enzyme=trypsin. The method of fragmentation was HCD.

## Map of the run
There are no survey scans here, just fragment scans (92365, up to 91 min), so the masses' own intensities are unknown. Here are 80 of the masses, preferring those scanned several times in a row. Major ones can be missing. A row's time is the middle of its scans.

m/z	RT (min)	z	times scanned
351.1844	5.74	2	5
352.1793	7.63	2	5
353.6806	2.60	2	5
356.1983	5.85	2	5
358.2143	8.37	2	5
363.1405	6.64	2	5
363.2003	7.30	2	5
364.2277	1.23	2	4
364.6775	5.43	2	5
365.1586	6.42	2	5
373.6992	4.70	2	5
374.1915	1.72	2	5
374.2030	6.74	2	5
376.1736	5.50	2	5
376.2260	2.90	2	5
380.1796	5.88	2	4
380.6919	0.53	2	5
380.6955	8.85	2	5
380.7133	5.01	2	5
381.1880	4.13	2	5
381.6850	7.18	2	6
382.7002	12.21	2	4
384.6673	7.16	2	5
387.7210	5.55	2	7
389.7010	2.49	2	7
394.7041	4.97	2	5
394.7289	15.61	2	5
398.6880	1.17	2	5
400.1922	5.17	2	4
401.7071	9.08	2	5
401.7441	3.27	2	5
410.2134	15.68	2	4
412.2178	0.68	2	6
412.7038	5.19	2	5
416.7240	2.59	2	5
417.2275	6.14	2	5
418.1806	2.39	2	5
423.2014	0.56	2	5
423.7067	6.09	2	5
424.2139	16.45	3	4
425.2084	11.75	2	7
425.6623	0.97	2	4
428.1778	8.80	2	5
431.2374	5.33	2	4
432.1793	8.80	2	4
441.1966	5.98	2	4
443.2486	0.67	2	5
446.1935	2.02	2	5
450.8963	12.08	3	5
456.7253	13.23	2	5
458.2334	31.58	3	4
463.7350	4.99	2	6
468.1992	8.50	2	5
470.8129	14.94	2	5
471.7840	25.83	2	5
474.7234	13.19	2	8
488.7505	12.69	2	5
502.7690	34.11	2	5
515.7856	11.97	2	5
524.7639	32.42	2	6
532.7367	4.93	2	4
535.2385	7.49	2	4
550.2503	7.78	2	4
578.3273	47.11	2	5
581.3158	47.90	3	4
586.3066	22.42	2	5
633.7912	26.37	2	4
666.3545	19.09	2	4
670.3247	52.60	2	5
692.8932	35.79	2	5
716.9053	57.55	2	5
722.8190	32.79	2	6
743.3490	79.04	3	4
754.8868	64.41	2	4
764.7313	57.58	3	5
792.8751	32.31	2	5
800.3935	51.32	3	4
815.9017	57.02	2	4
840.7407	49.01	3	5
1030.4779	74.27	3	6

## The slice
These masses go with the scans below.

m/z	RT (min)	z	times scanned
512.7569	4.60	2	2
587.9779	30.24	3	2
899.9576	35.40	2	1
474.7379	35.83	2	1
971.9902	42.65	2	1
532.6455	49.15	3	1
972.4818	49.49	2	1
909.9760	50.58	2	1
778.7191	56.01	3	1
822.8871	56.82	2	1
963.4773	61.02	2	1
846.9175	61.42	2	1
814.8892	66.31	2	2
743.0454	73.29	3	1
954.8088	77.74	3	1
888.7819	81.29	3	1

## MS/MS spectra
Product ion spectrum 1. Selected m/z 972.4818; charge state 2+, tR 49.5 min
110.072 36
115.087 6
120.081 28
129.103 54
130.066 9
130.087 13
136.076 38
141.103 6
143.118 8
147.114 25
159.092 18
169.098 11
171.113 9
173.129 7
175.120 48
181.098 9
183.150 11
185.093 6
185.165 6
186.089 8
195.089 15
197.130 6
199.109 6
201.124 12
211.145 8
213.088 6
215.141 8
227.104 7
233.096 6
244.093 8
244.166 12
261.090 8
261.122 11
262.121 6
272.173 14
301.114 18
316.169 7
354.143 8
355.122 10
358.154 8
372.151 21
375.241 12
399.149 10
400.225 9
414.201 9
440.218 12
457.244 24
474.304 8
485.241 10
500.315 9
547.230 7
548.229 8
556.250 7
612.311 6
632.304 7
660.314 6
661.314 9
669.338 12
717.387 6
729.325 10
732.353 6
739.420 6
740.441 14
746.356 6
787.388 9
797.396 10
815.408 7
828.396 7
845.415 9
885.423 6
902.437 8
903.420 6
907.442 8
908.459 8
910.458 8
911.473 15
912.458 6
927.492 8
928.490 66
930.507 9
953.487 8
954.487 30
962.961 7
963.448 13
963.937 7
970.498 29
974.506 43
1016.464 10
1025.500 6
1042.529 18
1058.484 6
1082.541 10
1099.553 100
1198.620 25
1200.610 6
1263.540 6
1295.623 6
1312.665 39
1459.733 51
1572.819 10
Peak assignments:
- 120.08: immonium F
- 173.13: int VT-CO
- 175.12: y1+
- 186.09: int GQ
- 201.12: int VT
- 244.09: b3+
- 262.12: int FN
- 301.11: int N(deam)GQ
- 354.14: b4-H2O+
- 355.12: b4-NH3+
- 372.15: b4+
- 375.24: y3+
- 414.20: int N(deam)GQI
- 457.24: a5+
- 474.30: y4+
- 485.24: b5+
- 632.30: b6+
- 717.39: y6+
- 729.33: b7-NH3+
- 746.36: b7+
- 828.40: b8-NH3+
- 845.42: b8+
- 885.42: b9-NH3+
- 902.44: b9+
- 928.49: y8+
- 1025.50: y9-NH3+
- 1042.53: y9+
- 1099.55: y10+
- 1198.62: y11+
- 1295.62: y12-NH3+
- 1312.67: y12+
- 1459.73: y13+
- 1572.82: y14+
Top hit: AN(deam)GQIFNVGNPNNEVTVR (strong)

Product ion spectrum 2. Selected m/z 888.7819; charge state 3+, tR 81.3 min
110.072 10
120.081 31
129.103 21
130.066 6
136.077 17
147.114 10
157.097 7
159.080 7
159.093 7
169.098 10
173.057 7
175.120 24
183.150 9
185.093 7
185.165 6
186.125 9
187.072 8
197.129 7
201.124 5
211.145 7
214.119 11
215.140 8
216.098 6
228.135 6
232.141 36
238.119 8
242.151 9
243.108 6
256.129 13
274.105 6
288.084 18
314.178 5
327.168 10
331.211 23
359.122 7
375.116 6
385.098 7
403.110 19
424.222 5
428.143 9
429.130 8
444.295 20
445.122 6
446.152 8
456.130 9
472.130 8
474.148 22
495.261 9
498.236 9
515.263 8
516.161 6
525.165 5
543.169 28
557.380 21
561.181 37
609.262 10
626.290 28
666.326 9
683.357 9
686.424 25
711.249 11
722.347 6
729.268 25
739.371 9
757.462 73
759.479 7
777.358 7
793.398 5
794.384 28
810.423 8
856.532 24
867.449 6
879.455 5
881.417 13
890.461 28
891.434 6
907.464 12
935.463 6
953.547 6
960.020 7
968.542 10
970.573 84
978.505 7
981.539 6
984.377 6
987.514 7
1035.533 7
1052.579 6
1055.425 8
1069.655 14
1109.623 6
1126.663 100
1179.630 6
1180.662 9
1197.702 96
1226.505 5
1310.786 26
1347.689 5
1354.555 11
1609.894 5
Peak assignments:
- 129.10: int GV-CO
- 157.10: int GV
- 169.10: int PA
- 173.06: b2+
- 175.12: y1+
- 185.09: int SP
- 186.13: int VN-CO
- 187.07: int DA
- 214.12: int VN
- 228.14: int AGV
- 232.14: y2+
- 238.12: int ASP-H2O
- 242.15: int QL
- 243.11: int NQ
- 256.13: int ASP
- 274.11: int DAS
- 288.08: b3+
- 327.17: int ASPA
- 331.21: y3+
- 359.12: int GDDA
- 375.12: a4+
- 385.10: b4-H2O+
- 403.11: b4+
- 424.22: int PAPSA
- 444.30: y4+
- 446.15: a5+
- 474.15: b5+
- 495.26: int PAPSAA
- 498.24: int PSAAGN
- 543.17: b6-H2O+
- 557.38: y5+
- 561.18: b6+
- 686.42: y6+
- 729.27: b8+
- 757.46: y7+
- 856.53: y8+
- 953.55: y9-NH3+
- 960.02: y20-NH3++
- 968.54: y20++
- 970.57: y9+
- 1052.58: y22++
- 1055.43: b12+
- 1109.62: y11-NH3+
- 1126.66: y11+
- 1180.66: y12-NH3+
- 1197.70: y12+
- 1226.51: b14+
- 1310.79: y13+
- 1354.56: b15+
- 1609.89: y16+
Top hit: DGDDASPAPSAAGNQLAGVNVAELLVGR (very strong)

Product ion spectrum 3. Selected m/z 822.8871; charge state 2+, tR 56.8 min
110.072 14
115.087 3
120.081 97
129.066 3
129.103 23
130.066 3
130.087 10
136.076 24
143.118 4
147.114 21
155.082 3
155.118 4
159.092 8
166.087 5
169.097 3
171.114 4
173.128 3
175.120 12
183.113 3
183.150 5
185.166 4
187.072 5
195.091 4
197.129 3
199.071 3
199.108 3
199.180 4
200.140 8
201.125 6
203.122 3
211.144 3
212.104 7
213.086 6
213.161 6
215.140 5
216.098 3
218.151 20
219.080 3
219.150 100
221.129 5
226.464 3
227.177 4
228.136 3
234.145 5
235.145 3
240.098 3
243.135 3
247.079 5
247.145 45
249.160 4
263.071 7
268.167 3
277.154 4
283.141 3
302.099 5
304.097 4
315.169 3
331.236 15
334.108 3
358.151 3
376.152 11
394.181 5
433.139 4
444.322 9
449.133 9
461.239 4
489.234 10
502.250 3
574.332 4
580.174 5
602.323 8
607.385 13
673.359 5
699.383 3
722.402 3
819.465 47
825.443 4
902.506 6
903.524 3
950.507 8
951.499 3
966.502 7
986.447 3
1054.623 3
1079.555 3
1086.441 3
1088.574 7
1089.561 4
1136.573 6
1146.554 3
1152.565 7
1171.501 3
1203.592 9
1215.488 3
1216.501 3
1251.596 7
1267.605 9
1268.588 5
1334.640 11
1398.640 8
Peak assignments:
- 120.08: immonium F
- 129.10: y1-H2O+
- 130.09: y1-NH3+
- 136.08: immonium Y
- 147.11: y1+
- 187.07: int GE
- 199.18: int LL-CO
- 200.14: y2-H2O+
- 201.13: y2-NH3+
- 213.09: int PD
- 218.15: y2+
- 219.15: a2+
- 227.18: int LL
- 247.15: b2+
- 249.16: int YL-CO
- 263.07: int M(ox)D
- 277.15: int YL
- 302.10: int DGE
- 331.24: y3+
- 376.15: int PDY
- 394.18: b3+
- 433.14: int DGEM
- 444.32: y4+
- 449.13: int M(ox)DGE
- 489.23: int PDYL
- 602.32: int PDYLL
- 607.39: y5+
- 673.36: int PDYLLA
- 819.47: y7+
- 950.51: y8+
- 1079.56: y9+
- 1136.57: y10+
- 1251.60: y11+
- 1334.64: y12-CH4SO+
- 1398.64: y12+
Top hit: FVM(ox)DGEMPDYLLAK (very strong)

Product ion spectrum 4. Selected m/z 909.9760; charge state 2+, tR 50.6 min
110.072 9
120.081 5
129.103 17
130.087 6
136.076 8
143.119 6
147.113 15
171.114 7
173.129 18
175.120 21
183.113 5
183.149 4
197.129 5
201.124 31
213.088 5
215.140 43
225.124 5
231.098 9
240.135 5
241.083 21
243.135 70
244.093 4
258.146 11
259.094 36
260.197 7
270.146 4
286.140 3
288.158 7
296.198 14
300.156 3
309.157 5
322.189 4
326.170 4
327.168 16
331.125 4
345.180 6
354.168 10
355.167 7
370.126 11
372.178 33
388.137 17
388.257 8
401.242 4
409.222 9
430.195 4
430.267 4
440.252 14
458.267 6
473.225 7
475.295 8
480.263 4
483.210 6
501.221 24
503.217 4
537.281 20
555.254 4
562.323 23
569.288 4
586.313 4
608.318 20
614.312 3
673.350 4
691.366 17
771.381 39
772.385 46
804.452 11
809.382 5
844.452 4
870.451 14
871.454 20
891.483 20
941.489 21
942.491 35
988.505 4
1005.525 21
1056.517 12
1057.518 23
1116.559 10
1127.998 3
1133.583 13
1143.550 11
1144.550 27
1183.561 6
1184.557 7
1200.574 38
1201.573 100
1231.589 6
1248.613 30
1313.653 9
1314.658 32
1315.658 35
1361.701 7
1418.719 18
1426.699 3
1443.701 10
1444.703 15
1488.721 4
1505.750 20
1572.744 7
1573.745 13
Peak assignments:
- 129.10: y1-H2O+
- 130.09: y1-NH3+
- 147.11: y1+
- 173.13: a2+
- 183.11: b2-H2O+
- 201.12: b2+
- 240.14: int ISG-H2O
- 258.15: int ISG
- 260.20: y2+
- 270.15: int SIS-H2O
- 286.14: int GLD
- 288.16: int SIS
- 296.20: b3-H2O+
- 345.18: int SISG
- 388.26: y4+
- 401.24: b4+
- 430.27: a5+
- 440.25: b5-H2O+
- 458.27: b5+
- 475.30: y5+
- 562.32: y6+
- 673.35: y7-H2O+
- 691.37: y7+
- 804.45: y8+
- 891.48: y9+
- 988.51: y10-NH3+
- 1005.53: y10+
- 1116.56: y11-NH3+
- 1133.58: y11+
- 1231.59: y12-NH3+
- 1248.61: y12+
- 1361.70: y13+
- 1418.72: y14+
- 1488.72: b15+
- 1505.75: y15+
Top hit: ISISGLDQNSLESSGAIK (very strong)

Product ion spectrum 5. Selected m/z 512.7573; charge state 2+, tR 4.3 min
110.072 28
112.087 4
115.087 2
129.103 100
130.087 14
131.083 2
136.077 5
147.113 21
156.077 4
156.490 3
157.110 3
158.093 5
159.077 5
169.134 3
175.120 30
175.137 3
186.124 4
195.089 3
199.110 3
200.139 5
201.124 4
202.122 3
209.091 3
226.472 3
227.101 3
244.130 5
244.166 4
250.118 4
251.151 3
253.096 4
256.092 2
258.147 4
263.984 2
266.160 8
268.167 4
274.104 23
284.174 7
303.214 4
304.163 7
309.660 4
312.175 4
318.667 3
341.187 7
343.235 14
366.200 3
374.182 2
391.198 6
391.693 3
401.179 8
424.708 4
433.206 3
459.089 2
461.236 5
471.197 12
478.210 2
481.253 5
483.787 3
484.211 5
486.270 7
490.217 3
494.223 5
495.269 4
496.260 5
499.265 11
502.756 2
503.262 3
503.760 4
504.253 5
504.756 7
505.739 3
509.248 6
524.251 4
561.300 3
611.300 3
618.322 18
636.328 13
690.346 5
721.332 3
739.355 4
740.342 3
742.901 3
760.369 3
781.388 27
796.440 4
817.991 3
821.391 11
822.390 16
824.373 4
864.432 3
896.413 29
Peak assignments:
- 112.09: immonium R-NH3
- 136.08: immonium Y
- 157.11: y1-H2O+
- 158.09: y1-NH3+
- 175.12: y1+
- 227.10: b2-NH3+
- 244.13: b2+
- 304.16: y2+
- 391.20: y6++
- 433.21: y3+
- 561.30: y4+
- 618.32: y5+
- 781.39: y6+
- 896.41: y7+
Top hit: KDYGKEER (very strong)
Probably mixed in: TGDIHSAGHK (2+), giving y1+ 147.11, b2+ 159.08, b3+ 274.10, y2+ 284.17, y5+ 499.27, b5+ 524.25, y6+ 636.33, y8+ 864.43

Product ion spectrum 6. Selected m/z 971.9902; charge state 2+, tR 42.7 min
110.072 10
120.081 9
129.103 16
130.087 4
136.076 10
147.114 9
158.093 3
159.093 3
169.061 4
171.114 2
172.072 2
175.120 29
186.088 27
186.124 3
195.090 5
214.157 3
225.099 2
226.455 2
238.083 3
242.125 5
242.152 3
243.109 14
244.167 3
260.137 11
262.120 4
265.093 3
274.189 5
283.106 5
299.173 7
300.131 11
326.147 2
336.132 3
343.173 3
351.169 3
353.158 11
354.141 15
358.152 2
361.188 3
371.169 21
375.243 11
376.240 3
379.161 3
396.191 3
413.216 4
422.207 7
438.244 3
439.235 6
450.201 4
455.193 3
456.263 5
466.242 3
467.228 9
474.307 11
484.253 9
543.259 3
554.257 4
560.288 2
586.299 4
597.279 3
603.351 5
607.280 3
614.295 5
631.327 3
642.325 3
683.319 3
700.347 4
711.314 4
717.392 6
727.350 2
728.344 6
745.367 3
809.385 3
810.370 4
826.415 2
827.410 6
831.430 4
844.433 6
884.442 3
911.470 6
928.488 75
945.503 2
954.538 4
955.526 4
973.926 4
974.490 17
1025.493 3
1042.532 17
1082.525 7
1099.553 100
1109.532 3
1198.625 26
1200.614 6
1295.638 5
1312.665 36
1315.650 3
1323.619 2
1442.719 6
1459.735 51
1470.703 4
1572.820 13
Relative to scan 1, the neutral mass is about 0.98 Da lighter. The peaks in common include scan 1's y6+, y8+, y9+, y10+, y11+, y12+, y13+ and y14+. Shifted by that mass: scan 1's b3+ to 243.11, b4+ to 371.17, b5+ to 484.25, b6+ to 631.33, b7+ to 745.37.
Peak assignments:
- 120.08: immonium F
- 158.09: a2+
- 169.06: b2-NH3+
- 172.07: int NG
- 175.12: y1+
- 186.09: b2+
- 214.16: int QI-CO
- 225.10: b3-H2O+
- 242.15: int QI
- 243.11: b3+
- 262.12: int FN
- 274.19: y2+
- 299.17: int GQI
- 300.13: int NGQ
- 326.15: int NPN
- 343.17: a4+
- 353.16: b4-H2O+
- 354.14: b4-NH3+
- 361.19: int FNV
- 371.17: b4+
- 413.22: int NGQI
- 455.19: int PNNE
- 466.24: b5-H2O+
- 467.23: b5-NH3+
- 474.31: y4+
- 484.25: b5+
- 554.26: int PNNEV
- 603.35: y5+
- 614.30: b6-NH3+
- 631.33: b6+
- 717.39: y6+
- 727.35: b7-H2O+
- 728.34: b7-NH3+
- 745.37: b7+
- 827.41: b8-NH3+
- 831.43: y7+
- 844.43: b8+
- 911.47: y8-NH3+
- 928.49: y8+
- 1042.53: y9+
- 1082.53: y10-NH3+
- 1099.55: y10+
- 1198.63: y11+
- 1295.64: y12-NH3+
- 1312.67: y12+
- 1323.62: b13-NH3+
- 1442.72: y13-NH3+
- 1459.74: y13+
- 1572.82: y14+
Top hit: ANGQIFNVGNPNNEVTVR (very strong)

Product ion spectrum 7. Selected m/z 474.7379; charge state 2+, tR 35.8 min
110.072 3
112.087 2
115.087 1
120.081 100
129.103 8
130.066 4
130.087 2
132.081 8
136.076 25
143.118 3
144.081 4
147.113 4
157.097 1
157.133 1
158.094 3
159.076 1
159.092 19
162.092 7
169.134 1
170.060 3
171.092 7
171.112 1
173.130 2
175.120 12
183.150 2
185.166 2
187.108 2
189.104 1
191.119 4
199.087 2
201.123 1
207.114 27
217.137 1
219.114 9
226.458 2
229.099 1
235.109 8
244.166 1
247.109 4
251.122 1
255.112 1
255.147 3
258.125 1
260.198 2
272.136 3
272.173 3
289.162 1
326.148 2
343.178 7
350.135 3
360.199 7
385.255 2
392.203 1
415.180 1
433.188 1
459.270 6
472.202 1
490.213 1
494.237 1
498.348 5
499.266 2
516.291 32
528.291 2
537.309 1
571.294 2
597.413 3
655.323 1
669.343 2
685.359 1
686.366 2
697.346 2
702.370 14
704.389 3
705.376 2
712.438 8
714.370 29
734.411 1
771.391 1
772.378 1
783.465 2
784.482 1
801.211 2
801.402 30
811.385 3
Peak assignments: none
Top hit: unidentified

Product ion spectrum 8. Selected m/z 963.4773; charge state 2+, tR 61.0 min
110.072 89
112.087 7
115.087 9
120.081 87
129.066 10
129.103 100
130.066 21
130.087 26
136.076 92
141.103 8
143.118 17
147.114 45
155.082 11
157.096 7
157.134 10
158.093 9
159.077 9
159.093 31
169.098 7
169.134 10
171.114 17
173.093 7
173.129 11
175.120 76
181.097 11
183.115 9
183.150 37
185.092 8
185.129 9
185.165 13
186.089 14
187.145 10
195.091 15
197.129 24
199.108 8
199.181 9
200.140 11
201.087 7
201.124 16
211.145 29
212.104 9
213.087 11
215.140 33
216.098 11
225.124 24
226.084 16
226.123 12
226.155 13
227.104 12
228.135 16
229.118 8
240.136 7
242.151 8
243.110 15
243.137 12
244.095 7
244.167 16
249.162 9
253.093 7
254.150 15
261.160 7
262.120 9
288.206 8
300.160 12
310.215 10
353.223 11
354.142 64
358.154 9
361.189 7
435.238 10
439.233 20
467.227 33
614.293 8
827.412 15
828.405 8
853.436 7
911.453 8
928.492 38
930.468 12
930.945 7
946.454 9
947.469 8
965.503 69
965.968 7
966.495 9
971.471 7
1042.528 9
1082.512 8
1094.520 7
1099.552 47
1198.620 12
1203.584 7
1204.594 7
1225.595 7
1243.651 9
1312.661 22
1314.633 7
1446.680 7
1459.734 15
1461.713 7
Relative to scan 6, the neutral mass is about 17.03 Da lighter. The peaks in common include that scan's b3+, y1+, y8+, y9+, y10+, y11+, y12+ and y13+. Moved by the same mass: that scan's b4+ to 354.14, b5+ to 467.23, b6+ to 614.29, b8+ to 827.41.
Peak assignments:
- 112.09: immonium R-NH3
- 120.08: immonium F
- 158.09: a2+
- 175.12: y1+
- 186.09: b2+
- 226.08: b3-NH3+
- 243.11: b3+
- 354.14: b4+
- 361.19: int FNV
- 439.23: a5+
- 467.23: b5+
- 614.29: b6+
- 827.41: b8+
- 911.45: y8-NH3+
- 928.49: y8+
- 1042.53: y9+
- 1099.55: y10+
- 1198.62: y11+
- 1312.66: y12+
- 1459.73: y13+
Top hit: ANGQ(-nh3)IFNVGNPNNEVTVR (moderate)

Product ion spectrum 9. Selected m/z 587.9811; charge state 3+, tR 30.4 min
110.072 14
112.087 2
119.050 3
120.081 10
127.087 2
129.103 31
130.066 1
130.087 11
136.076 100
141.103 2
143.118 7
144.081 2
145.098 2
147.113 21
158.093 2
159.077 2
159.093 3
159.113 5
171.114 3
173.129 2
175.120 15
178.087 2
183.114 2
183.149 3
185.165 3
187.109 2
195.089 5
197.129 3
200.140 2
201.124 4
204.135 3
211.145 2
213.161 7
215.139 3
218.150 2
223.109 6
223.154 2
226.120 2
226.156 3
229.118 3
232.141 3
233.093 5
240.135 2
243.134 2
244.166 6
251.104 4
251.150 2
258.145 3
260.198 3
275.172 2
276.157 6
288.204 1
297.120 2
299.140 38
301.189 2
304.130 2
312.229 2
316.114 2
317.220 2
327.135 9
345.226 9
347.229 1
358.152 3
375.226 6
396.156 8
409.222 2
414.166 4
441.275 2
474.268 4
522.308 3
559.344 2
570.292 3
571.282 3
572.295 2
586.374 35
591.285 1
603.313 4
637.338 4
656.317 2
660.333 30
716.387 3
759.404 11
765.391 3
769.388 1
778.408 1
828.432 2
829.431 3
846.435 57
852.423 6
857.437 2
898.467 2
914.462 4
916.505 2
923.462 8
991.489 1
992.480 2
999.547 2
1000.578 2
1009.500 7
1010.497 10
Peak assignments: none
Top hit: not identified
Part of the spectrum fits: YYSVGEEIGR (2+), giving y1+ 175.12, y2+ 232.14, b2+ 327.14, y3+ 345.23, b3+ 414.17, y4+ 474.27, y5+ 603.31, y6+ 660.33, y7+ 759.40, y8+ 846.44, y9+ 1009.50

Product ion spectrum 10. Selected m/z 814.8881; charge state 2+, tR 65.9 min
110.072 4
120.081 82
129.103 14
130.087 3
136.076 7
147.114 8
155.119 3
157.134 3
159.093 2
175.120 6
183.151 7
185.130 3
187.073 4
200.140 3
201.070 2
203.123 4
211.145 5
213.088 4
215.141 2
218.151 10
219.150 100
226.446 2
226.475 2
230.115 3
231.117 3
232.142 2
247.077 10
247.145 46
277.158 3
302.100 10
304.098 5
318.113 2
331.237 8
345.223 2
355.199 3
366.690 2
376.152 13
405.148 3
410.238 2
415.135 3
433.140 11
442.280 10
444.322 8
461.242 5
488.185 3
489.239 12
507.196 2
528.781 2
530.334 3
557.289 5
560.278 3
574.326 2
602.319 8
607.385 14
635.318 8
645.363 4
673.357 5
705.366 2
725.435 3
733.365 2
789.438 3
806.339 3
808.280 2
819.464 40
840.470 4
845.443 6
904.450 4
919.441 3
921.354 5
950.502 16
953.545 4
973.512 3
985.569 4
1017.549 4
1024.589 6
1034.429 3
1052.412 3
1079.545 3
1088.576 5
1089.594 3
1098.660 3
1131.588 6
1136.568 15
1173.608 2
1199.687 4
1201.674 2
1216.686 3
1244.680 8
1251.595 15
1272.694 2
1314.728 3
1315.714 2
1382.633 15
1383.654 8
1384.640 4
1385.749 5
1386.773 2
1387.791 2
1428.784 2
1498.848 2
Against scan 3, this peptide measures about 16.00 Da lighter. The peaks in common include that scan's y3+, y4+, y5+, y7+, y8+, y9+, y10+ and y11+. Shifted by that mass: scan 3's y12+ to 1382.63.
Peak assignments:
- 120.08: immonium F
- 129.10: y1-H2O+
- 130.09: y1-NH3+
- 136.08: immonium Y
- 147.11: y1+
- 157.13: int LA-CO
- 185.13: int LA
- 187.07: int GE
- 200.14: y2-H2O+
- 203.12: int VM-CO
- 213.09: int PD
- 218.15: y2+
- 219.15: a2+
- 231.12: int VM
- 247.08: int MD
- 247.15: b2+
- 277.16: int YL
- 302.10: int DGE
- 304.10: int MDG
- 318.11: int GEM
- 331.24: y3+
- 376.15: int PDY
- 410.24: y7++
- 433.14: int MDGE
- 444.32: y4+
- 489.24: int PDYL
- 507.20: int MPDY
- 560.28: y10-NH3++
- 602.32: int PDYLL
- 607.39: y5+
- 673.36: int PDYLLA
- 819.46: y7+
- 950.50: y8+
- 1079.55: y9+
- 1136.57: y10+
- 1251.60: y11+
- 1382.63: y12+
Top hit: FVMDGEMPDYLLAK (very strong)
Probably mixed in: RSVYEPLQTGLIAIDSM(ox)IPIGR (3+), giving y1+ 175.12, y2+ 232.14, y3+ 345.22, y4+ 442.28, b5+ 635.32, y7+ 789.44, b8+ 973.51, y9+ 1017.55, y10+ 1088.58, b10+ 1131.59, y11+ 1201.67, b13+ 1428.78

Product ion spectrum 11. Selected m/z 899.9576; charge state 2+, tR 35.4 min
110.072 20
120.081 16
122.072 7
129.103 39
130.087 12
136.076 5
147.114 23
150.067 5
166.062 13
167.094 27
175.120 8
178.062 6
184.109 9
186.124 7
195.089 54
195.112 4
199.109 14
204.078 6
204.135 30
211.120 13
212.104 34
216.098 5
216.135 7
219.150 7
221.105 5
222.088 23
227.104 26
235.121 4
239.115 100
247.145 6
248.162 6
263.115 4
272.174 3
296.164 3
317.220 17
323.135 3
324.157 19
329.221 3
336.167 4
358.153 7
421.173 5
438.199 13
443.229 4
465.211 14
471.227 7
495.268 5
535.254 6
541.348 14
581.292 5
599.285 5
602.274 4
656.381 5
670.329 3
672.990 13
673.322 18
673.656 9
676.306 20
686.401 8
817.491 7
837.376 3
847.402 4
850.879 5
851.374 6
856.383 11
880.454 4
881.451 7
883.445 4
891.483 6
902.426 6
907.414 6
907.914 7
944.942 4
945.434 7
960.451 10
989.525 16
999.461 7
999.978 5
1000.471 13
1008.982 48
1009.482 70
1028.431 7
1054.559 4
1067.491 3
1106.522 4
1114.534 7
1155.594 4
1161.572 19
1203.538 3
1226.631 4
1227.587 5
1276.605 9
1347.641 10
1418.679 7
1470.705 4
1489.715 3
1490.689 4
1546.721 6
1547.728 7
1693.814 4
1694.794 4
Peak assignments:
- 129.10: y1-H2O+
- 130.09: y1-NH3+
- 136.08: immonium Y
- 147.11: y1+
- 199.11: b2-NH3+
- 216.14: b2+
- 248.16: y2+
- 329.22: b3+
- 891.48: y9+
- 1155.59: y11+
- 1226.63: y12+
- 1470.71: y14+
Top hit: SKLDEATYGSADSLITK (strong)

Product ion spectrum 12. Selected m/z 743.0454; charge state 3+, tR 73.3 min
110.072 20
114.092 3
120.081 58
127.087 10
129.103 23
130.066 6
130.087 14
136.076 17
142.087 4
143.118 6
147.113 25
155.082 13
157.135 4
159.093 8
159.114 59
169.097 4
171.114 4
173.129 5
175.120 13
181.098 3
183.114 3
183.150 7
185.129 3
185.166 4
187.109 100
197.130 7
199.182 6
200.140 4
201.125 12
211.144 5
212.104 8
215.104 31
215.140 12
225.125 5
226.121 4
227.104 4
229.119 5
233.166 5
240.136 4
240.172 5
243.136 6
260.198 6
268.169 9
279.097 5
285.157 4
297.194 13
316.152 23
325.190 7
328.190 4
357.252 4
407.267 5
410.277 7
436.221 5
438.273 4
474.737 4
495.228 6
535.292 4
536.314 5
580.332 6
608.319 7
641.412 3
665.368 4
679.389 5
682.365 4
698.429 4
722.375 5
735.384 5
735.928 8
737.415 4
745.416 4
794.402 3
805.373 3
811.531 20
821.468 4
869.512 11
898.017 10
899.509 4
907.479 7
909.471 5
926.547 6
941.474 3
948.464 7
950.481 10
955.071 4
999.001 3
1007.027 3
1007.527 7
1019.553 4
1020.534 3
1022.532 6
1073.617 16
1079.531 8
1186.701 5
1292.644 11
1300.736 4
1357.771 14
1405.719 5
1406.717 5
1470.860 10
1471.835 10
Peak assignments:
- 110.07: immonium H
- 120.08: immonium F
- 129.10: y1-H2O+
- 130.09: y1-NH3+
- 147.11: y1+
- 187.11: a2+
- 215.10: b2+
- 260.20: y2+
- 328.19: b3+
- 407.27: y3+
- 536.31: y4+
- 794.40: y6+
- 907.48: y7+
- 941.47: y17-H2O++
- 950.48: y17++
- 1007.03: y18++
- 1007.53: y18++ isotope
- 1079.53: y9+
- 1292.64: y11+
- 1405.72: y12+
- 1406.72: y12+ isotope
Top hit: DVLSGVNHINVGDLEEEFLK (very strong)

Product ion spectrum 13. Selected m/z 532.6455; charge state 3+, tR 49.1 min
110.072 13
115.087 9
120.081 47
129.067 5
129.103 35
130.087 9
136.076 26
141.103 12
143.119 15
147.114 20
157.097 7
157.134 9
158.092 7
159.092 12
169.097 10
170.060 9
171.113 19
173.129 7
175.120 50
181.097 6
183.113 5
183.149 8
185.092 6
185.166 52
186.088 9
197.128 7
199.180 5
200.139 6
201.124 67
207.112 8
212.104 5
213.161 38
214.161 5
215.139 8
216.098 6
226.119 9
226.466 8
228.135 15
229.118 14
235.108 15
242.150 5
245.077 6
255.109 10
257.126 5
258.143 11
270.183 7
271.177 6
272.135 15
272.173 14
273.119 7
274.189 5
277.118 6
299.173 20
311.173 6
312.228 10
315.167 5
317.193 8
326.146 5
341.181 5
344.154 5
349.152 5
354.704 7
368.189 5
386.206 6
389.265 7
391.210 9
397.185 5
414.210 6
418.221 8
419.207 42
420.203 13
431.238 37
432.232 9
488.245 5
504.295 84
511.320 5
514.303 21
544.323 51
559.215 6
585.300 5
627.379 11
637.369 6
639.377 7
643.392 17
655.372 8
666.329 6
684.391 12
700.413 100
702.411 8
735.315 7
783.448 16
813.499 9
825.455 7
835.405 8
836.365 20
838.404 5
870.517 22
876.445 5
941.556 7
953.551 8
Peak assignments:
- 158.09: y1-NH3+
- 175.12: y1+
- 185.17: a2+
- 186.09: int GAG
- 213.16: b2+
- 214.16: b2+ isotope
- 216.10: int AGS
- 228.14: int VAG
- 242.15: int AGI
- 257.13: int NAA
- 270.18: int VVA
- 273.12: int GAGS
- 299.17: int LNA
- 312.23: b3+
- 317.19: y3+
- 414.21: y4-NH3+
- 431.24: y4+
- 511.32: b6+
- 544.32: y5+
- 637.37: b8-H2O+
- 643.39: y6+
- 655.37: b8+
- 700.41: y7+
- 783.45: b10+
- 813.50: y8+
- 870.52: y9+
- 941.56: y10+
- 953.55: b12+
Top hit: IVVAGAGSAGIGVLNAAR (very strong)

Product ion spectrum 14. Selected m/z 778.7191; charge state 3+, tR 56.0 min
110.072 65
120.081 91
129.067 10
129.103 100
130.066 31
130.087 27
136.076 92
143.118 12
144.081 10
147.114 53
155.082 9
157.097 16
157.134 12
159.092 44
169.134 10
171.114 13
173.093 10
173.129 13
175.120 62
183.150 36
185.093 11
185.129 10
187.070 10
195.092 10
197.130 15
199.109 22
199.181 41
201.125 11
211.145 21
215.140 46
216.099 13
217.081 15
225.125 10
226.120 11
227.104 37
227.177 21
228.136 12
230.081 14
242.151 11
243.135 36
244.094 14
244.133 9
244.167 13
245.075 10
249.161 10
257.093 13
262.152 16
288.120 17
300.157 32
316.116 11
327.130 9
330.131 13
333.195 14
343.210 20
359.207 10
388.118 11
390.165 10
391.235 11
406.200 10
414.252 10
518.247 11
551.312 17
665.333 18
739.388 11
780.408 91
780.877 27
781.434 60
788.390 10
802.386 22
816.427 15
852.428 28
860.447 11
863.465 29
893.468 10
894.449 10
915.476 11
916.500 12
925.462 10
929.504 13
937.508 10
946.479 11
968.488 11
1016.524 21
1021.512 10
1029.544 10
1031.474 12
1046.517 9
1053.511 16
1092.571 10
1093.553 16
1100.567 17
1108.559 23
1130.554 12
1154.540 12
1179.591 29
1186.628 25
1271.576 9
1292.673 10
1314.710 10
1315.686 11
Peak assignments:
- 110.07: immonium H
- 175.12: y1+
- 215.14: a2+
- 225.13: b2-H2O+
- 243.14: b2+
- 288.12: int SEA
- 300.16: b3+
- 343.21: y3+
- 414.25: y4+
- 551.31: y5+
- 816.43: y15-NH3++
- 860.45: y16++
- 893.47: y8+
- 968.49: y18++
- 1021.51: y9+
- 1046.52: y20++
- 1108.56: y10+
- 1179.59: y11+
- 1292.67: y12+
Top hit: IEGVSEALNEIASQNLDHAPAR (strong)

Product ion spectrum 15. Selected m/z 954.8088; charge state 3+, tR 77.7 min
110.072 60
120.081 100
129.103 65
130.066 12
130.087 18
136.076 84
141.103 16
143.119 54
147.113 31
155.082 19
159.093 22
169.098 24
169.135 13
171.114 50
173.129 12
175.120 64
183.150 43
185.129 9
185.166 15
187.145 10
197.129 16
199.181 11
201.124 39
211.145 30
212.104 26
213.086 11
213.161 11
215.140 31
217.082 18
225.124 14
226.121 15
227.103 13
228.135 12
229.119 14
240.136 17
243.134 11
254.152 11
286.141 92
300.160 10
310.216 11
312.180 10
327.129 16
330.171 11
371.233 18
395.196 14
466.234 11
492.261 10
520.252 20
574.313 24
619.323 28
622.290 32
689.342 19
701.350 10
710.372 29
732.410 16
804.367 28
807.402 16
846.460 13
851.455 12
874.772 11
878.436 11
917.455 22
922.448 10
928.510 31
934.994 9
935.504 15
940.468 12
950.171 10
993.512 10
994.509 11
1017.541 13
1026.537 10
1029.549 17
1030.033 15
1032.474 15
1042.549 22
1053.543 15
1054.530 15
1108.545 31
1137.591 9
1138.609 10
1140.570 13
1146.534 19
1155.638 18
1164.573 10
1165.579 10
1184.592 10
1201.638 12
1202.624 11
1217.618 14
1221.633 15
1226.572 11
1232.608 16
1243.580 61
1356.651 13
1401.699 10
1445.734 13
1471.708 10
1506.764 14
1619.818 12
Peak assignments:
- 110.07: immonium H
- 120.08: immonium F
- 136.08: immonium Y
- 143.12: a2+
- 171.11: b2+
- 175.12: y1+
- 183.15: int IP-CO
- 185.17: int VI-CO
- 201.12: int LD-CO
- 211.15: int IP
- 212.10: int PN
- 213.09: int PD
- 213.16: int VI
- 228.14: int IN
- 229.12: int LD
- 286.14: b3+
- 312.18: y2+
- 327.13: int PND
- 520.25: int PDVAH
- 574.31: y4+
- 619.32: int PDVAHV
- 622.29: y10++
- 689.34: y5+
- 710.37: b7+
- 804.37: y6+
- 917.46: y7+
- 1017.54: b10+
- 1030.03: b19++
- 1032.47: y8+
- 1146.53: y9+
- 1226.57: b22++
- 1232.61: y21++
- 1243.58: y10+
- 1356.65: y11+
- 1471.71: y12+
- 1506.76: b14+
Top hit: GLDIPDVAHVINFDLPNDIDDYVHR (very strong)

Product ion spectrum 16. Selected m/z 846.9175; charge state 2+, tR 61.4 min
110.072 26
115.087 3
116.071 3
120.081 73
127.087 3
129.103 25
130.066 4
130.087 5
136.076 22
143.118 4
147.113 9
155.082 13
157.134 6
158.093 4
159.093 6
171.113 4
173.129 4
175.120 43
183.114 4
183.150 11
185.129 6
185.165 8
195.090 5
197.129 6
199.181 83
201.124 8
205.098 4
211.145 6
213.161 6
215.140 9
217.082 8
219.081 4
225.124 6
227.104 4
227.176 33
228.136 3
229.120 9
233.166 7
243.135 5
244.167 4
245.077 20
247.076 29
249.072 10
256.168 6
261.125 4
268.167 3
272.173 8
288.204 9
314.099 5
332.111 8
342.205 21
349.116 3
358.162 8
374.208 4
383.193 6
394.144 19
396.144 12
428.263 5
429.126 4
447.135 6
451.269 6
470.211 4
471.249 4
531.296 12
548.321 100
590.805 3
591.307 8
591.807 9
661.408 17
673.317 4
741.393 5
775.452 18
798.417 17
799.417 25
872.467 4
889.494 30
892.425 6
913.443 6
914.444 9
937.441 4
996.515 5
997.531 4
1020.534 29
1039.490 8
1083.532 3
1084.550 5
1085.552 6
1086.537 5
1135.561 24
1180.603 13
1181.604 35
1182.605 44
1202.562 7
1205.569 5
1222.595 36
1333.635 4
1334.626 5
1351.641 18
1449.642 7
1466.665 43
Peak assignments:
- 136.08: immonium Y
- 158.09: y1-NH3+
- 175.12: y1+
- 183.15: int LP-CO
- 199.18: a2+
- 201.12: int ID-CO
- 211.15: int LP
- 217.08: int ES
- 219.08: int DM-CO
- 227.18: b2+
- 228.14: int NL
- 229.12: int ID
- 245.08: int DE
- 247.08: int DM
- 261.13: int PY
- 288.20: y2+
- 314.10: int DES-H2O
- 332.11: int DES
- 342.21: b3+
- 358.16: int IDE
- 374.21: int LPY
- 447.14: int DESD
- 451.27: y3+
- 471.25: b4+
- 531.30: y4-NH3+
- 548.32: y4+
- 661.41: y5+
- 775.45: y6+
- 872.47: y7-NH3+
- 889.49: y7+
- 1020.53: y8+
- 1135.56: y9+
- 1205.57: y10-NH3+
- 1222.60: y10+
- 1333.64: y11-H2O+
- 1351.64: y11+
- 1449.64: y12-NH3+
- 1466.67: y12+
Top hit: LIDESDMNNLPYLR (very strong)

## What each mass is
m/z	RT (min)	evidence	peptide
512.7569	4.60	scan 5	KDYGKEER
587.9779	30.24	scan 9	unknown
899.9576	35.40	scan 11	SKLDEATYGSADSLITK
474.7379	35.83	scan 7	unknown
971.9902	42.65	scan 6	ANGQIFNVGNPNNEVTVR
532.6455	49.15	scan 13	IVVAGAGSAGIGVLNAAR
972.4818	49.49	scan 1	AN(deam)GQIFNVGNPNNEVTVR
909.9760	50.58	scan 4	ISISGLDQNSLESSGAIK
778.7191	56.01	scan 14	IEGVSEALNEIASQNLDHAPAR
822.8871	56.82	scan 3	FVM(ox)DGEMPDYLLAK
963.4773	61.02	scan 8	ANGQ(-nh3)IFNVGNPNNEVTVR (uncertain)
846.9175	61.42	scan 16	LIDESDMNNLPYLR
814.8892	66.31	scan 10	FVMDGEMPDYLLAK
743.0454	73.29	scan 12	DVLSGVNHINVGDLEEEFLK
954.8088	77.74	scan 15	GLDIPDVAHVINFDLPNDIDDYVHR
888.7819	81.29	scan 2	DGDDASPAPSAAGNQLAGVNVAELLVGR